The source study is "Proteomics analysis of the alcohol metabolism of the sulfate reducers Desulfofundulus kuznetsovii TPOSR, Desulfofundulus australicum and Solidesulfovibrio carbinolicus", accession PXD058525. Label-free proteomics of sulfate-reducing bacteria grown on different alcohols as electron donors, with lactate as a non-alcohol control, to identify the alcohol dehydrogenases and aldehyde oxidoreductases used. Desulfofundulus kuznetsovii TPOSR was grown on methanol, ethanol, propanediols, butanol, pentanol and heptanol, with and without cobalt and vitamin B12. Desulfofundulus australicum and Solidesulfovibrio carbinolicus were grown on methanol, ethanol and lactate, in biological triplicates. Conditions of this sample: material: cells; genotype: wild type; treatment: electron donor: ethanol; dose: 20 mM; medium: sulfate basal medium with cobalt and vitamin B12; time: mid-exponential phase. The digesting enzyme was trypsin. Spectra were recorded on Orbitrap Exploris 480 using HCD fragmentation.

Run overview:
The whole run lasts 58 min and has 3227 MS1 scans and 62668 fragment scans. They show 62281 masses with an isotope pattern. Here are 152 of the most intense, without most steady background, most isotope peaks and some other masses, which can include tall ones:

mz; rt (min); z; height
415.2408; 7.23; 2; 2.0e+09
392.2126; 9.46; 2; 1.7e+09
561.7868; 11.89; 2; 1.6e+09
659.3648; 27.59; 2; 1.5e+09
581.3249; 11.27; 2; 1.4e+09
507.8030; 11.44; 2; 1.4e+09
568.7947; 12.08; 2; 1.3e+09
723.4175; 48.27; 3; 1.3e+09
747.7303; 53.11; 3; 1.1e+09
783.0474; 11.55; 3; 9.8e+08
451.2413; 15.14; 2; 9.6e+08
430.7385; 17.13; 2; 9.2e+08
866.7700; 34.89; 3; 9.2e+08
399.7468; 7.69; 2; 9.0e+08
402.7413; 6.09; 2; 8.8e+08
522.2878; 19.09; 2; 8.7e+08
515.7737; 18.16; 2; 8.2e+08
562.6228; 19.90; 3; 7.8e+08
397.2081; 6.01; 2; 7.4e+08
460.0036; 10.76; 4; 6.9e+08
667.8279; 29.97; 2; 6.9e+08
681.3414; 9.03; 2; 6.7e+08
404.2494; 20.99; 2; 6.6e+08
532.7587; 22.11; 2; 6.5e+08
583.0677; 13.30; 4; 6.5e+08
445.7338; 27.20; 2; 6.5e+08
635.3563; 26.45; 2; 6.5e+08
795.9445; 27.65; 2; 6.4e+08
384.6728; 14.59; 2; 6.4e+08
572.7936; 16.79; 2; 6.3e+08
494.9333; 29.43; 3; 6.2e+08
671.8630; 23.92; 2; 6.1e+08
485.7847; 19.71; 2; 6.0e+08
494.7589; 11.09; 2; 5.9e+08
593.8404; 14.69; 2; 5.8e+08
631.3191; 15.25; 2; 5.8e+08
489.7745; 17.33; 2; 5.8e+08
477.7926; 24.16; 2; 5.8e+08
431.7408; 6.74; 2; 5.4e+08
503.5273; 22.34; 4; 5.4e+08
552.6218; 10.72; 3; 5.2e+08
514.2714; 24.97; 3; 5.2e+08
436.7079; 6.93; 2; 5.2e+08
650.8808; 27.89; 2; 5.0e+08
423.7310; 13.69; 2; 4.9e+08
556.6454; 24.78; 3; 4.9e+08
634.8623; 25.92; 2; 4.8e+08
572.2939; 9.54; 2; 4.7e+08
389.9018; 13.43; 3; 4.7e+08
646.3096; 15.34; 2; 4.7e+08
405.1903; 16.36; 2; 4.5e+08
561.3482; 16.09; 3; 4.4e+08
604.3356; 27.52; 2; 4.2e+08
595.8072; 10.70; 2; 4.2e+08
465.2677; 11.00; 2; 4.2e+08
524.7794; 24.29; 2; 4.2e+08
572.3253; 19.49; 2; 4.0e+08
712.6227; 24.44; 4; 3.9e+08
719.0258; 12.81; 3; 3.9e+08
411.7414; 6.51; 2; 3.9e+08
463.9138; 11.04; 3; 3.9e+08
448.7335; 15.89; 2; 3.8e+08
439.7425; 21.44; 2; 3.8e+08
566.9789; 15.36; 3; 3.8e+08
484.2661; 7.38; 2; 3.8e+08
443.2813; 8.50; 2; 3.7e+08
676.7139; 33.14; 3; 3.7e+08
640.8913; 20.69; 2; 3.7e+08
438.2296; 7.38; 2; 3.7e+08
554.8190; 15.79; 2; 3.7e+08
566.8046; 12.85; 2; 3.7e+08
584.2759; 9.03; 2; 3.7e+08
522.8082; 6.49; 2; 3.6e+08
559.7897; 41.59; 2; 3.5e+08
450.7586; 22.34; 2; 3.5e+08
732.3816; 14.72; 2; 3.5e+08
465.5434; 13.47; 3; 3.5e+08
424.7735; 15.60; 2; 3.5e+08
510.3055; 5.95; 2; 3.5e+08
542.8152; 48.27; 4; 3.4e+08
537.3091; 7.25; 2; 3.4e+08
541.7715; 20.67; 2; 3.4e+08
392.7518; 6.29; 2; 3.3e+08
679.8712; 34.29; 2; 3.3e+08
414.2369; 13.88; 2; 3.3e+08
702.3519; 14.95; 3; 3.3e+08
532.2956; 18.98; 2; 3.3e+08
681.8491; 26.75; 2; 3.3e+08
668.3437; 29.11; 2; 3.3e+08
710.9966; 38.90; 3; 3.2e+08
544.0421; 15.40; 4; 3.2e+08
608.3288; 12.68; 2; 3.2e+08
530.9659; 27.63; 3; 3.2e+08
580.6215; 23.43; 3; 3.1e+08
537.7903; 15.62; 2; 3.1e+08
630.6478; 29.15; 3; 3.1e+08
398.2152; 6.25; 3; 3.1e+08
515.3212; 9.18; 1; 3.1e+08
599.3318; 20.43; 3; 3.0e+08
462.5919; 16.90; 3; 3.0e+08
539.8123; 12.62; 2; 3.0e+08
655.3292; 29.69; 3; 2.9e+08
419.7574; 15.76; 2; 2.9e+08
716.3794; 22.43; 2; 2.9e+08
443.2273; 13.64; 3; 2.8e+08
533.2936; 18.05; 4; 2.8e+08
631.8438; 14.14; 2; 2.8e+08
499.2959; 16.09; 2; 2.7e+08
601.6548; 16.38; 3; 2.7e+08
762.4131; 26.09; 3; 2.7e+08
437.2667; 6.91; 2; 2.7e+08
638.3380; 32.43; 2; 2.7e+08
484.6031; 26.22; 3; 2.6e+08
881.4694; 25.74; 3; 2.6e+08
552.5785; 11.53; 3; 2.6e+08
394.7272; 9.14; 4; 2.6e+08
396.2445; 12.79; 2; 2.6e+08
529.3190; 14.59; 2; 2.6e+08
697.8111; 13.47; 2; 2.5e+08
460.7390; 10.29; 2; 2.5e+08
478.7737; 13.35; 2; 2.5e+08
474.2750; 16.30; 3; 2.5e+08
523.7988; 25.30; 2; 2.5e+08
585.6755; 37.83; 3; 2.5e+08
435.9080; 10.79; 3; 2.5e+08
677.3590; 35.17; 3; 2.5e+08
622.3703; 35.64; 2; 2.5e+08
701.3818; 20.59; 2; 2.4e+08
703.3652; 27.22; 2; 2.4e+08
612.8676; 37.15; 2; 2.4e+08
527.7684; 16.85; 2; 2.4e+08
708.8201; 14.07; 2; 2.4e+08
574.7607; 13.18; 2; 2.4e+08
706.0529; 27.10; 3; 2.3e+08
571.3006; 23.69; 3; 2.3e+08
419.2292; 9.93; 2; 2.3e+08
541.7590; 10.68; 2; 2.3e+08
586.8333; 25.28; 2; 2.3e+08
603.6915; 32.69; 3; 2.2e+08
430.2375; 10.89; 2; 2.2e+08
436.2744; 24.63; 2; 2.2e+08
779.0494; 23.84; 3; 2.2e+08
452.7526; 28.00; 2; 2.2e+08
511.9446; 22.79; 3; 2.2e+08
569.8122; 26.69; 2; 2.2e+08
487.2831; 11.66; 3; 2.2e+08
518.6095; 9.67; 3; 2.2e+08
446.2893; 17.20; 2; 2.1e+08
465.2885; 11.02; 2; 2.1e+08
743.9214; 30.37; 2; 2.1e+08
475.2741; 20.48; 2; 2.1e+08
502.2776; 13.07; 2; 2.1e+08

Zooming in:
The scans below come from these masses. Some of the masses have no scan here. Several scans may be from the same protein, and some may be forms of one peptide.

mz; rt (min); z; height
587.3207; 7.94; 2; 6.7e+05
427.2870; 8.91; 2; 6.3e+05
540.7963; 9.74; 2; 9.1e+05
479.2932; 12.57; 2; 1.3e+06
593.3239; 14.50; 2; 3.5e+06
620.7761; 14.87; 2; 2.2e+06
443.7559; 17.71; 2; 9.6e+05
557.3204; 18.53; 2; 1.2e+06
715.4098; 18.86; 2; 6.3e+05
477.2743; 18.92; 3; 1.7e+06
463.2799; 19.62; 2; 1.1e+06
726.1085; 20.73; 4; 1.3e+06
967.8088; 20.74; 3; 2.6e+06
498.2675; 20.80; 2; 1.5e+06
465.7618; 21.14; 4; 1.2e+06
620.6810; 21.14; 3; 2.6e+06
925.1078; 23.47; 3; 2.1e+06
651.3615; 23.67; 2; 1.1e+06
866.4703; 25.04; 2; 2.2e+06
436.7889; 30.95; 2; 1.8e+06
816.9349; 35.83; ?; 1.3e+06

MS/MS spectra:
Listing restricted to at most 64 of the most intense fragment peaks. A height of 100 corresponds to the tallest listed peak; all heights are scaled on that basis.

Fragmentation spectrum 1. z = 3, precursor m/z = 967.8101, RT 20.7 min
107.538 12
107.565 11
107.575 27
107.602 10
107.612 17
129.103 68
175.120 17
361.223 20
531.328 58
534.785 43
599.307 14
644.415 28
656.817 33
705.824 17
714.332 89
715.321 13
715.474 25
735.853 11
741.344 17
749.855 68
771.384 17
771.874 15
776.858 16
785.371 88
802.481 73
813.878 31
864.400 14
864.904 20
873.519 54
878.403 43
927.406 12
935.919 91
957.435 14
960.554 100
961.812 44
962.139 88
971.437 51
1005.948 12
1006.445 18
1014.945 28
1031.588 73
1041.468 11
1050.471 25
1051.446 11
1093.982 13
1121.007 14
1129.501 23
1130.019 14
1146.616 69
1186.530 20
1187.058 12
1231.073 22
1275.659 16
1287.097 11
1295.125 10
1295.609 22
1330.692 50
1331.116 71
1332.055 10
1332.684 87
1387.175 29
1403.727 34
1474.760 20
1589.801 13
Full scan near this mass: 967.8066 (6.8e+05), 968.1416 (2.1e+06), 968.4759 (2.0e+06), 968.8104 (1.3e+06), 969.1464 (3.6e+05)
Best match: KLAQGGRGQGDEDDAAGEDASASALGLSVR
How sure: 99%
Fragment assignments: y10 960.554, b19++ 935.919, b14++ 714.332, precursor-NH3+++ 962.139, b16++ 785.371, y14 1332.684, y8 802.481, y11 1031.588, y12 1146.616, b15++ 749.855, y5 531.328, y9 873.519, b20++ 971.437, precursor-H2O+++ 961.812, b18++ 878.403, b11++ 534.785, y15 1403.727, b13++ 656.817, b17++ 813.878, y29++ 1387.175, b21++ 1014.945, y6 644.415, b22++ 1050.471, b24++ 1129.501, y26++ 1231.073, b13-NH3 1295.609, y3 361.223, y16 1474.760, b21-NH3++ 1006.445, b15-NH3++ 741.344, b14-NH3++ 705.824, y1 175.120, y13 1275.659, b16-NH3++ 776.858, b12++ 599.307, b24-NH3++ 1121.007, y17 1589.801, b23++ 1093.982, b21-H2O++ 1005.948, b19-NH3++ 927.406, b22-H2O++ 1041.468

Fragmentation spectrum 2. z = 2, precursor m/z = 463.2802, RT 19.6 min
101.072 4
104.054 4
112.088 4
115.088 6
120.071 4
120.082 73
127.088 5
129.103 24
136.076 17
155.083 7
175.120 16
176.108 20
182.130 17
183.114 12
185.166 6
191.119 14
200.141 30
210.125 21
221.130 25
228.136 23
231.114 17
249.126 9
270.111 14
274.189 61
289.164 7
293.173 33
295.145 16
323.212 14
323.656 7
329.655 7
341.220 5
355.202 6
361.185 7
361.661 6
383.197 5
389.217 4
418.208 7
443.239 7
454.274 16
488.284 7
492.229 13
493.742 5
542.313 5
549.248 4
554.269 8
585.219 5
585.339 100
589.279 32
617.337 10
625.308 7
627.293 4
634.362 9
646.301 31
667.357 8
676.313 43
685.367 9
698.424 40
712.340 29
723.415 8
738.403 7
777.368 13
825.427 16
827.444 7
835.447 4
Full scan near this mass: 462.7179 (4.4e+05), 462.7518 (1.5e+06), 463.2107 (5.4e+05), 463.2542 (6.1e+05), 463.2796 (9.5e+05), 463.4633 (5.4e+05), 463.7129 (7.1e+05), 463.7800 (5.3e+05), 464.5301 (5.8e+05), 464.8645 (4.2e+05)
Best match: QVIPVDVR
How sure: 99%
Fragment assignments: y5 585.339, y2 274.189, y6 698.424, y5++ 293.173, a2 200.141, b2 228.136, b2-H2O 210.125, y1 175.120, precursor-H2O++ 454.274, b3-H2O 323.212, b6-H2O 634.362, y4 488.284, b3 341.220, a1 101.072, y3 389.217, R-NH3 immonium 112.088

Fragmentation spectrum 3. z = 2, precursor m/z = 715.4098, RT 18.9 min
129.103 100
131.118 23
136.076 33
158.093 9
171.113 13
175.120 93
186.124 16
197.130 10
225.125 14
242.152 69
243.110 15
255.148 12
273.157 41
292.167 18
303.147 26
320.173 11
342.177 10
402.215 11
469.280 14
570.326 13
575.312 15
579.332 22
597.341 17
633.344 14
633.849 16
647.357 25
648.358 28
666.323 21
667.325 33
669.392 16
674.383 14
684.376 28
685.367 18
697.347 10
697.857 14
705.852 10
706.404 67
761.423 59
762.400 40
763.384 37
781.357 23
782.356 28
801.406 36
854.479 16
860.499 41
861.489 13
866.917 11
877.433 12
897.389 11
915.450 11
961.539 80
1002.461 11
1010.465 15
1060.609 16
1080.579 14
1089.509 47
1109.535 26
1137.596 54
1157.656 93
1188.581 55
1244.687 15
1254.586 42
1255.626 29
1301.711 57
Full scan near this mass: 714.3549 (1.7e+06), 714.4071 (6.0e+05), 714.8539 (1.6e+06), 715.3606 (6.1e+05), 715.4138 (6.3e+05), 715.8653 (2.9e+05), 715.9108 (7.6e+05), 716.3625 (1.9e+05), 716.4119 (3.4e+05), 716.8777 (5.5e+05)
Best match: KGSPVTVSVTLGER
How sure: 99%
Fragment assignments: y11 1157.656, y1 175.120, y9 961.539, precursor-H2O++ 706.404, y7 761.423, y13 1301.711, y8 860.499, b3 273.157, y11++ 579.332, b2 186.124, y10 1060.609, b7 669.392, y12 1244.687, y5 575.312, y6 674.383, b5 469.280, b6 570.326, b3-H2O 255.148, y1-NH3 158.093

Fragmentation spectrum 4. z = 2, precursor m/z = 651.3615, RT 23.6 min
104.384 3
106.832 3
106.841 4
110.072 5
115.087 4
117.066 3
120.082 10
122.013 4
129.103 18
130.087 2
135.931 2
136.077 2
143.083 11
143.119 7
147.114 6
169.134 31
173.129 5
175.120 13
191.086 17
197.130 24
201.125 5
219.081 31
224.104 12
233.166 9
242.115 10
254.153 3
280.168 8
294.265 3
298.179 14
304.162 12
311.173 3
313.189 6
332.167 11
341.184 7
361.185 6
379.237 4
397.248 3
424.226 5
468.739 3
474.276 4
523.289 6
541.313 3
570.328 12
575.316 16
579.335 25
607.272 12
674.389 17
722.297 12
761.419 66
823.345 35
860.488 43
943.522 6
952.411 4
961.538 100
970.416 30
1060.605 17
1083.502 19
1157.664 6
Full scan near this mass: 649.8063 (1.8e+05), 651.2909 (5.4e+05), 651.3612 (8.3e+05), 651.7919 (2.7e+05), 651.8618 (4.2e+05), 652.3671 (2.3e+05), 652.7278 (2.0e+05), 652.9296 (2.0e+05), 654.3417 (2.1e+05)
Compared with scan 3, the neutral mass is about 128.10 Da lighter. The peaks in common include that scan's y5, y6, y7, y8, y9, y10, y11 and y11++. Moved by the same mass: that scan's b5 to 341.184 (b4 here).
Best match: GSPVTVSVTLGER
How sure: 99%
Fragment assignments: y9 961.538, y7 761.419, y8 860.488, internal PV-CO 169.134, y11++ 579.335, internal PV 197.130, y6 674.389, y10 1060.605, y5 575.316, internal PVT 298.179, y1 175.120, b3-H2O 224.104, y2 304.162, y11-H2O++ 570.328, b3 242.115, internal PVT-H2O 280.168, b4 341.184, a4 313.189, y11 1157.664, y9-H2O 943.522, y3 361.185, b6-H2O 523.289, internal VT-CO 173.129, internal VT 201.125, b5-H2O 424.226, y4 474.276, internal PVTV 397.248, a2 117.066

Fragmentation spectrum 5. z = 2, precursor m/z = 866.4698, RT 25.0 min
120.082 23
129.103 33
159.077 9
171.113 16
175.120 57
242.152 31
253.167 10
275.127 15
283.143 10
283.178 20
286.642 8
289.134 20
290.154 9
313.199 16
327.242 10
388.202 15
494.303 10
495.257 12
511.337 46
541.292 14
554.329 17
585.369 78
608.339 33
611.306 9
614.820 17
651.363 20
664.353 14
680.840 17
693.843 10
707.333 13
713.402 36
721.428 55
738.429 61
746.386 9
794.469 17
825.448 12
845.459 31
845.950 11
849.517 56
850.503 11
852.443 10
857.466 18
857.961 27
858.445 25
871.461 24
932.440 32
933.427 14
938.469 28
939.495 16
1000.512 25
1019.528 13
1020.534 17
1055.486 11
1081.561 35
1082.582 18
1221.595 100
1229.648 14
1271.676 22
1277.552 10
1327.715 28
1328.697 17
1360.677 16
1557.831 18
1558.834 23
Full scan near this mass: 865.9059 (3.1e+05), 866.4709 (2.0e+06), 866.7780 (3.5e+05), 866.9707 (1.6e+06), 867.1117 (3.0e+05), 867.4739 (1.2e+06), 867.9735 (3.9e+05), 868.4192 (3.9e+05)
Best match: VAAIRPGESAEFVVMR
How sure: 99%
Fragment assignments: y11 1221.595, y1 175.120, b5 511.337, b11 1081.561, b3 242.152, b13 1327.715, y8 938.469, precursor-NH3++ 857.961, F immonium 120.082, b15 isotope 1558.834, y5 651.363, y2-NH3 289.134, b15 1557.831, precursor-H2O++ 857.466, b12++ 614.820, y12-NH3++ 680.840, b2 171.113, y12-NH3 1360.677, y3-NH3 388.202, b11++ 541.292, b13++ 664.353, b5-NH3 494.303, y11++ 611.306
Probably mixed in: HHPFTSPQPGQLGTLESAPGEALAR, 3+, precursor 866.78. Ions: b2 275.127, b6 707.333, y7 713.402, y9 871.461, b8 932.440, y10 1000.512

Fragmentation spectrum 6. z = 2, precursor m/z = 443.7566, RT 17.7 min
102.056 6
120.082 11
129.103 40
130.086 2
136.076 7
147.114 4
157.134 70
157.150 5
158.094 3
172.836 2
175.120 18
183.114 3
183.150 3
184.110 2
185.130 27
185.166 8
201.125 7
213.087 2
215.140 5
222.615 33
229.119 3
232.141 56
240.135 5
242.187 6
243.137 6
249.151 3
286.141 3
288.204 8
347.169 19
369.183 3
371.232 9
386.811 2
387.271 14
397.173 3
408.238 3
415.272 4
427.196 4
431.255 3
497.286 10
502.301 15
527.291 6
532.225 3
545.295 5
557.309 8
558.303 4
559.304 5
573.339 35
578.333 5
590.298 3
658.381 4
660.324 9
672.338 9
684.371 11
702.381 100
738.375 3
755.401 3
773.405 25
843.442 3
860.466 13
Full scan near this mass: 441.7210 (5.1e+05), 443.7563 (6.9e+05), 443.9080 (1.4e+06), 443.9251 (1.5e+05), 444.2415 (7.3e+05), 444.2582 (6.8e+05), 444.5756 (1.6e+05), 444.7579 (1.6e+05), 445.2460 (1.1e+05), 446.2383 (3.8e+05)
Best match: ALEADVIR
How sure: 99%
Fragment assignments: y6 702.381, a2 157.134, y5 573.339, b2 185.130, y1 175.120, y4 502.301, y3 387.271, y6-H2O 684.371, y2 288.204, E immonium 102.056, y4-NH3++ 243.137, y7++ 408.238, internal ADV 286.141, y1-NH3 158.094
Probably mixed in: LKESSLDLPDGR, 3+, precursor 443.91. Ions: y2 232.141, b2 242.187, y3 347.169, b3 371.232, b5 545.295, y5 557.309, b6 658.381, y6 672.338, b7 773.405

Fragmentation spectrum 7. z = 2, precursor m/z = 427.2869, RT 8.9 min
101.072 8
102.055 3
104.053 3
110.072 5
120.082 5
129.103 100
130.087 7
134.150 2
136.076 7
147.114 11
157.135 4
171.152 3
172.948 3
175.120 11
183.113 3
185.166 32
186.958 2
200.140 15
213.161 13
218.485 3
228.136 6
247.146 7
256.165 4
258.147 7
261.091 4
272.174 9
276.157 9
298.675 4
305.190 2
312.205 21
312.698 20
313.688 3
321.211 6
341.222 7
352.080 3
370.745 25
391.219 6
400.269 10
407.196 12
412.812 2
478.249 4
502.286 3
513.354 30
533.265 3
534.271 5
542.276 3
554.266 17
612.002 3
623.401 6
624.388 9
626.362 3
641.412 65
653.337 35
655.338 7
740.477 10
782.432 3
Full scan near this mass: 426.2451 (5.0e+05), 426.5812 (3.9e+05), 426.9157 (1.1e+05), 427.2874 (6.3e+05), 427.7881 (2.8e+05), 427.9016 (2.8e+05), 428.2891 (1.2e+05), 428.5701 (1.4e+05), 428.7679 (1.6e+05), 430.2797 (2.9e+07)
Best match: VIQLKPR
How sure: 90%
Fragment assignments: y5 641.412, a2 185.166, y4 513.354, y5-NH3++ 312.698, b2 213.161, y1 175.120, y3 400.269, y5-NH3 624.388, y2 272.174, Q immonium 101.072, b3 341.222, y5++ 321.211

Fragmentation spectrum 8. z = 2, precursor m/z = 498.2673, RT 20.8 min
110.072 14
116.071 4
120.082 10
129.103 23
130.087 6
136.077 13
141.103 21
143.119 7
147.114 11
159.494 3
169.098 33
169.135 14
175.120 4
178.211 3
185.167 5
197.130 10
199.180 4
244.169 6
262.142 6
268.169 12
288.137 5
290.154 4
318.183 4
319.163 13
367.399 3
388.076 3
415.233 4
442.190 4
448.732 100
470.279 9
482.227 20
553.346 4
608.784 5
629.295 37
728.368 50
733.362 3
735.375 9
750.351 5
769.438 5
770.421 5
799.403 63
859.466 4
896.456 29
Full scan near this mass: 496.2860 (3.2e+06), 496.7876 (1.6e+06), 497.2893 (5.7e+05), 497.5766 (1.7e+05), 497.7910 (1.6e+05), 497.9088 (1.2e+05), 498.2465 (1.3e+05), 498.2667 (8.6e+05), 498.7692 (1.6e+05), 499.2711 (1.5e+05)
Best match: VPAVFYGDK
How sure: 99%
Fragment assignments: y8++ 448.732, y7 799.403, y6 728.368, y5 629.295, internal PA 169.098, y8 896.456, y1-H2O 129.103, internal PA-CO 141.103, y4 482.227, a2 169.135, Y immonium 136.077, y3 319.163, b3 268.169, y1 147.114, F immonium 120.082, b2 197.130, y2 262.142, y1-NH3 130.087, internal PAVF 415.233, internal AVF 318.183

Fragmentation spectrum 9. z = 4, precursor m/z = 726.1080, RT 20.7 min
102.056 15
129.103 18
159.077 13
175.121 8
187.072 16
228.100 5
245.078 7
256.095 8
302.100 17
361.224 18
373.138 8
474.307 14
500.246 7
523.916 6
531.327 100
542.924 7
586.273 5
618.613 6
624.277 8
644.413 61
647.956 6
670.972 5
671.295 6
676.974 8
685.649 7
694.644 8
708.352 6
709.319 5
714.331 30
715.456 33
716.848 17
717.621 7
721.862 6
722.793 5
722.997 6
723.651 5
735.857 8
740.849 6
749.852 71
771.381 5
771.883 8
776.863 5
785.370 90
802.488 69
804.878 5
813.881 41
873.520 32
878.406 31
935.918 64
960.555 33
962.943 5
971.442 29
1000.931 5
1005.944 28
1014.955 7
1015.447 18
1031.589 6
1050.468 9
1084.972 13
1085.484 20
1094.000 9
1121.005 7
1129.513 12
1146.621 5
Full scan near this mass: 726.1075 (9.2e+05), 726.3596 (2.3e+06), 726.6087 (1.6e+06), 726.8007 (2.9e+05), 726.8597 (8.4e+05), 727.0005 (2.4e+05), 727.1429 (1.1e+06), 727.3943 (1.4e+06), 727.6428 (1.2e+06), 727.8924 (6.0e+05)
The same neutral mass as scan 1, in a different charge state and at about the same time. Shared peaks include scan 1's y3, y5, y6, y8, y9, y10, y11 and y12.
Best match: KLAQGGRGQGDEDDAAGEDASASALGLSVR
How sure: 99%
Fragment assignments: y5 531.327, b16++ 785.370, b15++ 749.852, y8 802.488, b19++ 935.918, y6 644.413, b17++ 813.881, y7 715.456, y10 960.555, y9 873.520, b18++ 878.406, b14++ 714.331, b20++ 971.442, b21-H2O++ 1005.944, b23-NH3++ 1085.484, y3 361.224, internal GDE 302.100, internal DA 187.072, E immonium 102.056, y4 474.307, b23-H2O++ 1084.972, internal AS 159.077, b24++ 1129.513, b22++ 1050.468, b23++ 1094.000, y1 175.121, internal DDAA 373.138, b21+++ 676.974, b19+++ 624.277, b15+++ 500.246, internal DE 245.078, b21++ 1014.955, b24-NH3++ 1121.005, b17+++ 542.924, b15-H2O++ 740.849, precursor-NH3++++ 721.862, b20+++ 647.956, b16+++ 523.916, y11 1031.589, b17-H2O++ 804.878, y12 1146.621, b16-NH3++ 776.863

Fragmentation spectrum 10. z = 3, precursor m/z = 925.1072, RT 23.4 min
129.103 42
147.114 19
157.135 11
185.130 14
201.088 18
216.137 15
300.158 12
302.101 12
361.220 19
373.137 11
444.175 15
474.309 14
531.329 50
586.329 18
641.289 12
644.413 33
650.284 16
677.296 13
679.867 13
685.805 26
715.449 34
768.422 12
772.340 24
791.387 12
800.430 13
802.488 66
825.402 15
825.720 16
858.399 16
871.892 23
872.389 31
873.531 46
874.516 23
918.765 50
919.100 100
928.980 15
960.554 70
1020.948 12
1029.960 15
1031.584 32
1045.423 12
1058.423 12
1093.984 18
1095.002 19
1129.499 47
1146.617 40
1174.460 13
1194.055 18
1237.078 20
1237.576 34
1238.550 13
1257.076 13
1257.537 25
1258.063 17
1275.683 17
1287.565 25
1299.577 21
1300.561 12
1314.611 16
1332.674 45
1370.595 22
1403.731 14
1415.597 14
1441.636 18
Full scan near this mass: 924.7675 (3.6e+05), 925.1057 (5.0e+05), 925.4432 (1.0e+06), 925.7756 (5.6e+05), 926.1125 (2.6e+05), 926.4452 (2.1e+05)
Compared with scan 9, the neutral mass is about 128.10 Da lighter. The peaks in common include scan 9's y5, y6, y7, y8, y9, y10, y11 and y12. Moved by the same mass, divided by the ion's charge: that scan's b14++ to 650.284 (b13++ here), b15++ to 685.805 (b14++ here), b23++ to 1029.960 (b22++ here).
Best match: LAQGGRGQGDEDDAAGEDASASALGLSVR
How sure: 99%
Fragment assignments: precursor-H2O+++ 919.100, y10 960.554, y8 802.488, y5 531.329, y9 873.531, y14 1332.674, y12 1146.617, y7 715.449, y6 644.413, y11 1031.584, b14++ 685.805, b14 1370.595, b13 1299.577, y3 361.220, b15 1441.636, y25-NH3++ 1194.055, y13 1275.683, b13++ 650.284, b22++ 1029.960, y4 474.309, y15 1403.731, b2 185.130, b14-NH3++ 677.296, b13-H2O++ 641.289, b8 768.422, b22-H2O++ 1020.948, internal GDE 302.101, a2 157.135, internal DDAA 373.137

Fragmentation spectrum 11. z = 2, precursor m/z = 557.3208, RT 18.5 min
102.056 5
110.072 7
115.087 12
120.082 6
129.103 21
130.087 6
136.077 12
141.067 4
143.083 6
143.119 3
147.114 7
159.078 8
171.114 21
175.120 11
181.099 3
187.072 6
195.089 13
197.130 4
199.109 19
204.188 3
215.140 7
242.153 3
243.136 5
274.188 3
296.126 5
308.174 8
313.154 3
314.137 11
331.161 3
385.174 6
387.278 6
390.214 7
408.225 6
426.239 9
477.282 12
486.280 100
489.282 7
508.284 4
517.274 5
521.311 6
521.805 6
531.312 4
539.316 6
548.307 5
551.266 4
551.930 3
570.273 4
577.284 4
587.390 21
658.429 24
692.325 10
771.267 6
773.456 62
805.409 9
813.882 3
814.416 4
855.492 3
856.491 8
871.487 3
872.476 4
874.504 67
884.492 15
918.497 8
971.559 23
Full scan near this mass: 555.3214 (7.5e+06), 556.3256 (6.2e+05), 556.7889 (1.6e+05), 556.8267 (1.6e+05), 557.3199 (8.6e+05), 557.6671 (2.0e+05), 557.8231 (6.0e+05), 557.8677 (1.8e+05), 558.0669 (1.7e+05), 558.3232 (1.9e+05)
Best match: AAPTDATVLVR
How sure: 99%
Fragment assignments: y9++ 486.280, y8 874.504, y7 773.456, y6 658.429, y9 971.559, internal PT-CO 171.114, y5 587.390, internal PT 199.109, a2 115.087, y9-H2O++ 477.282, internal PTD 314.137, y1 175.120, y8-H2O 856.491, internal DA-CO 159.078, b2 143.083, y10++ 521.805, y3 387.278, internal DA 187.072, internal APTD 385.174, internal PTD-H2O 296.126, precursor-H2O++ 548.307, y2 274.188, internal PT-H2O 181.099

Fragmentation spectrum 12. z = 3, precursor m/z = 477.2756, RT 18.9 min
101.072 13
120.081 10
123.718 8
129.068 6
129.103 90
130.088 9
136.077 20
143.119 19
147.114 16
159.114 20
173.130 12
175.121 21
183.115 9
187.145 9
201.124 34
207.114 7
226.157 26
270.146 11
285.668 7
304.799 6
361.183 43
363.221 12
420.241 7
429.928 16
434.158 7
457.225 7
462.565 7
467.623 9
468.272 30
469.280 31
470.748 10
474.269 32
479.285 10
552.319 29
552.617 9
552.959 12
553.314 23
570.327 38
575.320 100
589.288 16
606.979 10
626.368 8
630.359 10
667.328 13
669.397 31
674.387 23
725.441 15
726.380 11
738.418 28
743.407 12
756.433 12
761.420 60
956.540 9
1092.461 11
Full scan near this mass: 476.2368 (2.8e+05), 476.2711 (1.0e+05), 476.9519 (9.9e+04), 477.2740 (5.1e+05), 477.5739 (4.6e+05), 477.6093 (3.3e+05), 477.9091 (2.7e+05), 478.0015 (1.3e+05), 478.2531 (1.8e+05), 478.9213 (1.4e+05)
The same neutral mass as scan 3, in a different charge state and at about the same time. The peaks in common include that scan's b5, b6, b7, y1, y5, y6 and y7.
Best match: KGSPVTVSVTLGER
How sure: 99%
Fragment assignments: y5 575.320, y7 761.420, y3 361.183, b6 570.327, internal VT 201.124, y4 474.269, b7 669.397, b5 469.280, b6-H2O 552.319, b8-H2O 738.418, y6 674.387, y1 175.121, y7-H2O 743.407, b8 756.433, internal VT-CO 173.130, internal VT-H2O 183.115, b10 956.540, b6++ 285.668

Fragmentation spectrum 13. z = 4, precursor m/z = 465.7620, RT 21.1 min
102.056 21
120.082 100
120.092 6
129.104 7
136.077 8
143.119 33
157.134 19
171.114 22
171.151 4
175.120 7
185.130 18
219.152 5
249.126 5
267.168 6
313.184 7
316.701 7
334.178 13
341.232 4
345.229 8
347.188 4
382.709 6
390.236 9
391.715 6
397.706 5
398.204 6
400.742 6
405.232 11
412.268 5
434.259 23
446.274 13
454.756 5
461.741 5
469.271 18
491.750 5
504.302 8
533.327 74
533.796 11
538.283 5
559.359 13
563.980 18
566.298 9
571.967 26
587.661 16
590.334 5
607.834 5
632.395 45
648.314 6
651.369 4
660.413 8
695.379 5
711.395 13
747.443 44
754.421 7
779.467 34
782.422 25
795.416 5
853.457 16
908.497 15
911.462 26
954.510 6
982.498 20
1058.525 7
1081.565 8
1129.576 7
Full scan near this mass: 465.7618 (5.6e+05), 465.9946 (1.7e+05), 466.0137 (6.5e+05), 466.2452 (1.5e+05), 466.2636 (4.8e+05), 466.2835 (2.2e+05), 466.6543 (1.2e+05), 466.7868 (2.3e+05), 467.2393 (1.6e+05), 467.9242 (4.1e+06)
Against scan 5, this peptide measures about 128.09 Da heavier. Recurring here: scan 5's b2 and b11. Moved by the same mass: scan 5's y5 to 779.467 (y6 here).
Best match: VAAIRPGESAEFVVMRK
How sure: 99%
Fragment assignments: F immonium 120.082, y4 533.327, y5 632.395, y6 779.467, a2 143.119, y3 434.259, b2 171.114, E immonium 102.056, internal AI-CO 157.134, internal AI 185.130, y15+++ 563.980, y16+++ 587.661, y7 908.497, y9++ 533.796, y6++ 390.236, b11 1081.565, y1-H2O 129.104, y5++ 316.701, y4++ 267.168, y7++ 454.756, internal AAIR 412.268, internal AIR 341.232

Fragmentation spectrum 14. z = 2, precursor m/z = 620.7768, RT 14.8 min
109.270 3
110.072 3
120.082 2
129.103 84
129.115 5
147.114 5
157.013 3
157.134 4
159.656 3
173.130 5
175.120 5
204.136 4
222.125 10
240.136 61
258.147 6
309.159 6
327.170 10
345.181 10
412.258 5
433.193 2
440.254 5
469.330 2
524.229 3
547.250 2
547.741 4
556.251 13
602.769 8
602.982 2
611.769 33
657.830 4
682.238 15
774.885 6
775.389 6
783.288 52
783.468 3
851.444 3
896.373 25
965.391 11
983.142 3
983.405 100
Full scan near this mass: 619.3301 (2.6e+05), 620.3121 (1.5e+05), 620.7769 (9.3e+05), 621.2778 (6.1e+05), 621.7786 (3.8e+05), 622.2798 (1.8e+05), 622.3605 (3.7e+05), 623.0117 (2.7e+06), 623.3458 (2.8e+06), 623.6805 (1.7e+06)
Best match: not identified

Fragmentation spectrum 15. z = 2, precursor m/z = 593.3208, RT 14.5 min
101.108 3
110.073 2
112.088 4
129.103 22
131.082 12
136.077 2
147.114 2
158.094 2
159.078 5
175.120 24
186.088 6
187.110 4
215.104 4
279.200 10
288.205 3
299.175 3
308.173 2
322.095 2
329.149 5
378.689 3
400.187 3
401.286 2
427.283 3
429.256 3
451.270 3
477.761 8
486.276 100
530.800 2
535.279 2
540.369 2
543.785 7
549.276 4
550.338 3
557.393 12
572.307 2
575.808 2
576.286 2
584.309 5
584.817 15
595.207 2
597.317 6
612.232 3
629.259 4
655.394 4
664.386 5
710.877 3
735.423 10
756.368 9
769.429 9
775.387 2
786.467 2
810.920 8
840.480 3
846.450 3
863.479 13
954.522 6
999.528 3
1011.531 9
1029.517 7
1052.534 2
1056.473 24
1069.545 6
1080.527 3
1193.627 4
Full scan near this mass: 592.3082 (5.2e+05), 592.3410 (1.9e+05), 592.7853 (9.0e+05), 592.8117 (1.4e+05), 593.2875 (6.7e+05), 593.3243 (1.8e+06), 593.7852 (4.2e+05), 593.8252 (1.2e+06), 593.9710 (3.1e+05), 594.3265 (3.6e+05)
Best match: VDNANDLLRR
How sure: 90%
Fragment assignments: y8++ 486.276, y1 175.120, precursor-NH3++ 584.817, y4 557.393, b9 1011.531, y6-NH3 769.429, y8-NH3++ 477.761, y9++ 543.785, y9-NH3 1069.545, internal NA 186.088, y8-NH3 954.522, b3 329.149, b2 215.104, b6 629.259, a2 187.110, R-NH3 immonium 112.088, y5-NH3 655.394, y7-NH3 840.480, b4 400.187, y7++ 429.256, y3-NH3 427.283, b6-NH3 612.232, y6 786.467, y9-NH3++ 535.279, y4-NH3 540.369, y1-NH3 158.094

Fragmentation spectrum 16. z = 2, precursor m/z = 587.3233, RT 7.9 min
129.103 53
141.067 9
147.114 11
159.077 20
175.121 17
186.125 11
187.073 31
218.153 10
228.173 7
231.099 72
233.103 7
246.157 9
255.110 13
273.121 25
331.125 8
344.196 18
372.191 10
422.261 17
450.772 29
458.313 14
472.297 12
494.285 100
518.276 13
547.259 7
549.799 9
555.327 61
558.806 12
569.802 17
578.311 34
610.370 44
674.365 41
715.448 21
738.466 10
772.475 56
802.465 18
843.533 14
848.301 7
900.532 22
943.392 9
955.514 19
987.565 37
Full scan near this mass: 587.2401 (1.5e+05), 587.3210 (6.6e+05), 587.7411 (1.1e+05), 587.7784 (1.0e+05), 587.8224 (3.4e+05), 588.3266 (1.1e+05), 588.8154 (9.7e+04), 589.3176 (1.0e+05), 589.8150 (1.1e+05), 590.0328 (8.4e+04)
Best match: GESGAGKELVAR
How sure: 90%
Fragment assignments: y10++ 494.285, y7 772.475, y10 987.565, precursor-H2O++ 578.311, b2 187.073, y9++ 450.772, internal SGAG 273.121, y9 900.532, y6 715.448, a2 159.077, y1 175.121, y8++ 422.261, y4 458.313, y11++ 558.806, internal GK 186.125, y11-H2O++ 549.799, y2 246.157, b4 331.125

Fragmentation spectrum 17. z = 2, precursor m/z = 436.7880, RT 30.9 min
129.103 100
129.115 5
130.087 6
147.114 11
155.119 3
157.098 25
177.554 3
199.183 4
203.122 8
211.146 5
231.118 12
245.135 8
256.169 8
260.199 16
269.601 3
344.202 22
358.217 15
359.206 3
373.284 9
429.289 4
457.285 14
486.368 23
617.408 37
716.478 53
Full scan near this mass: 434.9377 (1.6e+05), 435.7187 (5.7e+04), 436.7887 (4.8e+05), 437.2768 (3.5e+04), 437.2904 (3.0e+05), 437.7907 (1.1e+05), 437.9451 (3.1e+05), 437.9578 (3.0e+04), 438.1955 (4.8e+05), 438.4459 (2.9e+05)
Best match: GVVMLLIK
How sure: 99%
Fragment assignments: a2 129.103, y6 716.478, y5 617.408, b2 157.098, y4 486.368, internal VML 344.202, y2 260.199, internal MLL 358.217, internal VMLL 457.285, internal VM 231.118, y1 147.114, y3 373.284, internal VM-CO 203.122, b3 256.169, internal ML 245.135, y1-NH3 130.087

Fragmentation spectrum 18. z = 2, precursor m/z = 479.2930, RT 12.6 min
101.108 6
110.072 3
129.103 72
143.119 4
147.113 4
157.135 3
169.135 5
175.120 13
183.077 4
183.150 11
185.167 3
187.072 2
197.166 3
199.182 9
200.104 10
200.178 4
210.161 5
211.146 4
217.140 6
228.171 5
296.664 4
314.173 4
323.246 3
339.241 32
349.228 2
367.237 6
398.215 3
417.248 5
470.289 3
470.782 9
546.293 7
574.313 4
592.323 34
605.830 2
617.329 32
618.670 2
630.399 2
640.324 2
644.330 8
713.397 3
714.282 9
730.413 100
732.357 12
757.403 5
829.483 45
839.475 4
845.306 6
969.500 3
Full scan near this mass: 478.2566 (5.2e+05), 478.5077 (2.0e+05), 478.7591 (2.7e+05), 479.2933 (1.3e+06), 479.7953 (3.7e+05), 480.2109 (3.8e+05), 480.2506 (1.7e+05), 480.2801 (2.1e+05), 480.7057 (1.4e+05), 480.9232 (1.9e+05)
Best match: KVLAELER
How sure: 99%
Fragment assignments: y6 730.413, y7 829.483, y5 617.329, y1 175.120, precursor-NH3++ 470.782, y4 546.293, a1 101.108, b2-H2O 210.161, b2 228.171, y3 417.248, b2-NH3 211.146, internal LAE 314.173, a2 200.178, precursor-H2O++ 470.289, b3-H2O 323.246

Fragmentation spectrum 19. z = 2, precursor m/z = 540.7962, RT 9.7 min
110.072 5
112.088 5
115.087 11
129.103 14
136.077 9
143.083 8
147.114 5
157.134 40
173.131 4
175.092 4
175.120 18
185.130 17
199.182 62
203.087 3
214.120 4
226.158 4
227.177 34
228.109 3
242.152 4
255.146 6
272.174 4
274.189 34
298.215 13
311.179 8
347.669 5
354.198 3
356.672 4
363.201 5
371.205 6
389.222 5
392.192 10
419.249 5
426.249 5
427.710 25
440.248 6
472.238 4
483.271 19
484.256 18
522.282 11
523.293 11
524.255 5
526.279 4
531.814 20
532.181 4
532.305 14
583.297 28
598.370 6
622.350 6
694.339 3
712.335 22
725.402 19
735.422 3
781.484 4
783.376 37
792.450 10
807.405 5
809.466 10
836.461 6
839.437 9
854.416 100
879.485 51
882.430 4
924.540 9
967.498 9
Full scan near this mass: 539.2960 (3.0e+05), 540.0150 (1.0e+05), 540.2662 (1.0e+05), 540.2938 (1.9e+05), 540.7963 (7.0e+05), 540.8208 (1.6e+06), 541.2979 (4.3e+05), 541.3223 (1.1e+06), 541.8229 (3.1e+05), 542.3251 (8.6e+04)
Best match: LLAAEGHDVR
How sure: 99%
Fragment assignments: y8 854.416, a2 199.182, internal LA-CO 157.134, y7 783.376, y2 274.189, b2 227.177, y5 583.297, y8++ 427.710, y6 712.335, y9++ 484.256, y1 175.120, internal LA 185.130, b3 298.215, internal AA-CO 115.087, y7++ 392.192, y9 967.498, internal AA 143.083, y3-H2O 371.205, y6-H2O++ 347.669, H immonium 110.072, R-NH3 immonium 112.088, b8 807.405, y3 389.222, y4 526.279, y6++ 356.672, y6-H2O 694.339

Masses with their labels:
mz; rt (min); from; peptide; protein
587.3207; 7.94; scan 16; GESGAGKELVAR; DNA-binding transcriptional regulator NtrC (A0A4V0YR11)
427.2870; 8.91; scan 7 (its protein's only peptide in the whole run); VIQLKPR; Uncharacterized protein (A0A6N7IPV0) (rests on one peptide)
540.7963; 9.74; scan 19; LLAAEGHDVR; DNA-binding transcriptional regulator NtrC (A0A4V0YR11)
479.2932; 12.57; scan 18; KVLAELER; rtcB
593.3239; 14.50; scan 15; VDNANDLLRR; Probable periplasmic serine endoprotease DegP-like (A0A4P6HKI1)
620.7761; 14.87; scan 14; unknown; -
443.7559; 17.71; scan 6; ALEADVIR; rtcB
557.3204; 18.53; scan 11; AAPTDATVLVR; DNA-binding transcriptional regulator NtrC (A0A4V0YR11)
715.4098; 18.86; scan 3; KGSPVTVSVTLGER; Probable periplasmic serine endoprotease DegP-like (A0A4P6HKI1)
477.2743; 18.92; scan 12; KGSPVTVSVTLGER; Probable periplasmic serine endoprotease DegP-like (A0A4P6HKI1)
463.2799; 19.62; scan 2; QVIPVDVR; DNA-binding transcriptional regulator NtrC (A0A4V0YR11)
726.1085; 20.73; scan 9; KLAQGGRGQGDEDDAAGEDASASALGLSVR; Probable periplasmic serine endoprotease DegP-like (A0A4P6HKI1)
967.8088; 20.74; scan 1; KLAQGGRGQGDEDDAAGEDASASALGLSVR; Probable periplasmic serine endoprotease DegP-like (A0A4P6HKI1)
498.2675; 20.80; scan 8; VPAVFYGDK; rtcB
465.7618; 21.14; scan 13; VAAIRPGESAEFVVMRK; Probable periplasmic serine endoprotease DegP-like (A0A4P6HKI1)
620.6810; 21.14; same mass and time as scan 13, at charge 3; VAAIRPGESAEFVVMRK; Probable periplasmic serine endoprotease DegP-like (A0A4P6HKI1)
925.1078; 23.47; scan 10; LAQGGRGQGDEDDAAGEDASASALGLSVR; Probable periplasmic serine endoprotease DegP-like (A0A4P6HKI1)
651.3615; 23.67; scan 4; GSPVTVSVTLGER; Probable periplasmic serine endoprotease DegP-like (A0A4P6HKI1)
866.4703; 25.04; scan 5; VAAIRPGESAEFVVMR; Probable periplasmic serine endoprotease DegP-like (A0A4P6HKI1)
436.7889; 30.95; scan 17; GVVMLLIK; Probable periplasmic serine endoprotease DegP-like (A0A4P6HKI1)
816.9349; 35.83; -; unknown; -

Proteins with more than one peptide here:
- Scans 1, 3, 4, 5, 9, 10, 12, 13, 15 and 17: 8 peptides of Probable periplasmic serine endoprotease DegP-like (C3Y92_07075, A0A4P6HKI1, Solidesulfovibrio carbinolicus). These scans cover residues 325-364, 368-397 and 463-470 of its 486 residues.
- Scans 2, 11, 16 and 19: 4 peptides of DNA-binding transcriptional regulator NtrC (C3Y92_13495, A0A4V0YR11, Solidesulfovibrio carbinolicus). These scans cover residues 20-29, 157-179 and 268-275 of its 473 residues.
- Scans 6, 8 and 18: 3 peptides of tRNA-splicing ligase RtcB (rtcB, A0A4P6HL07, Solidesulfovibrio carbinolicus). These scans cover residues 22-30, 35-42 and 416-423 of its 474 residues.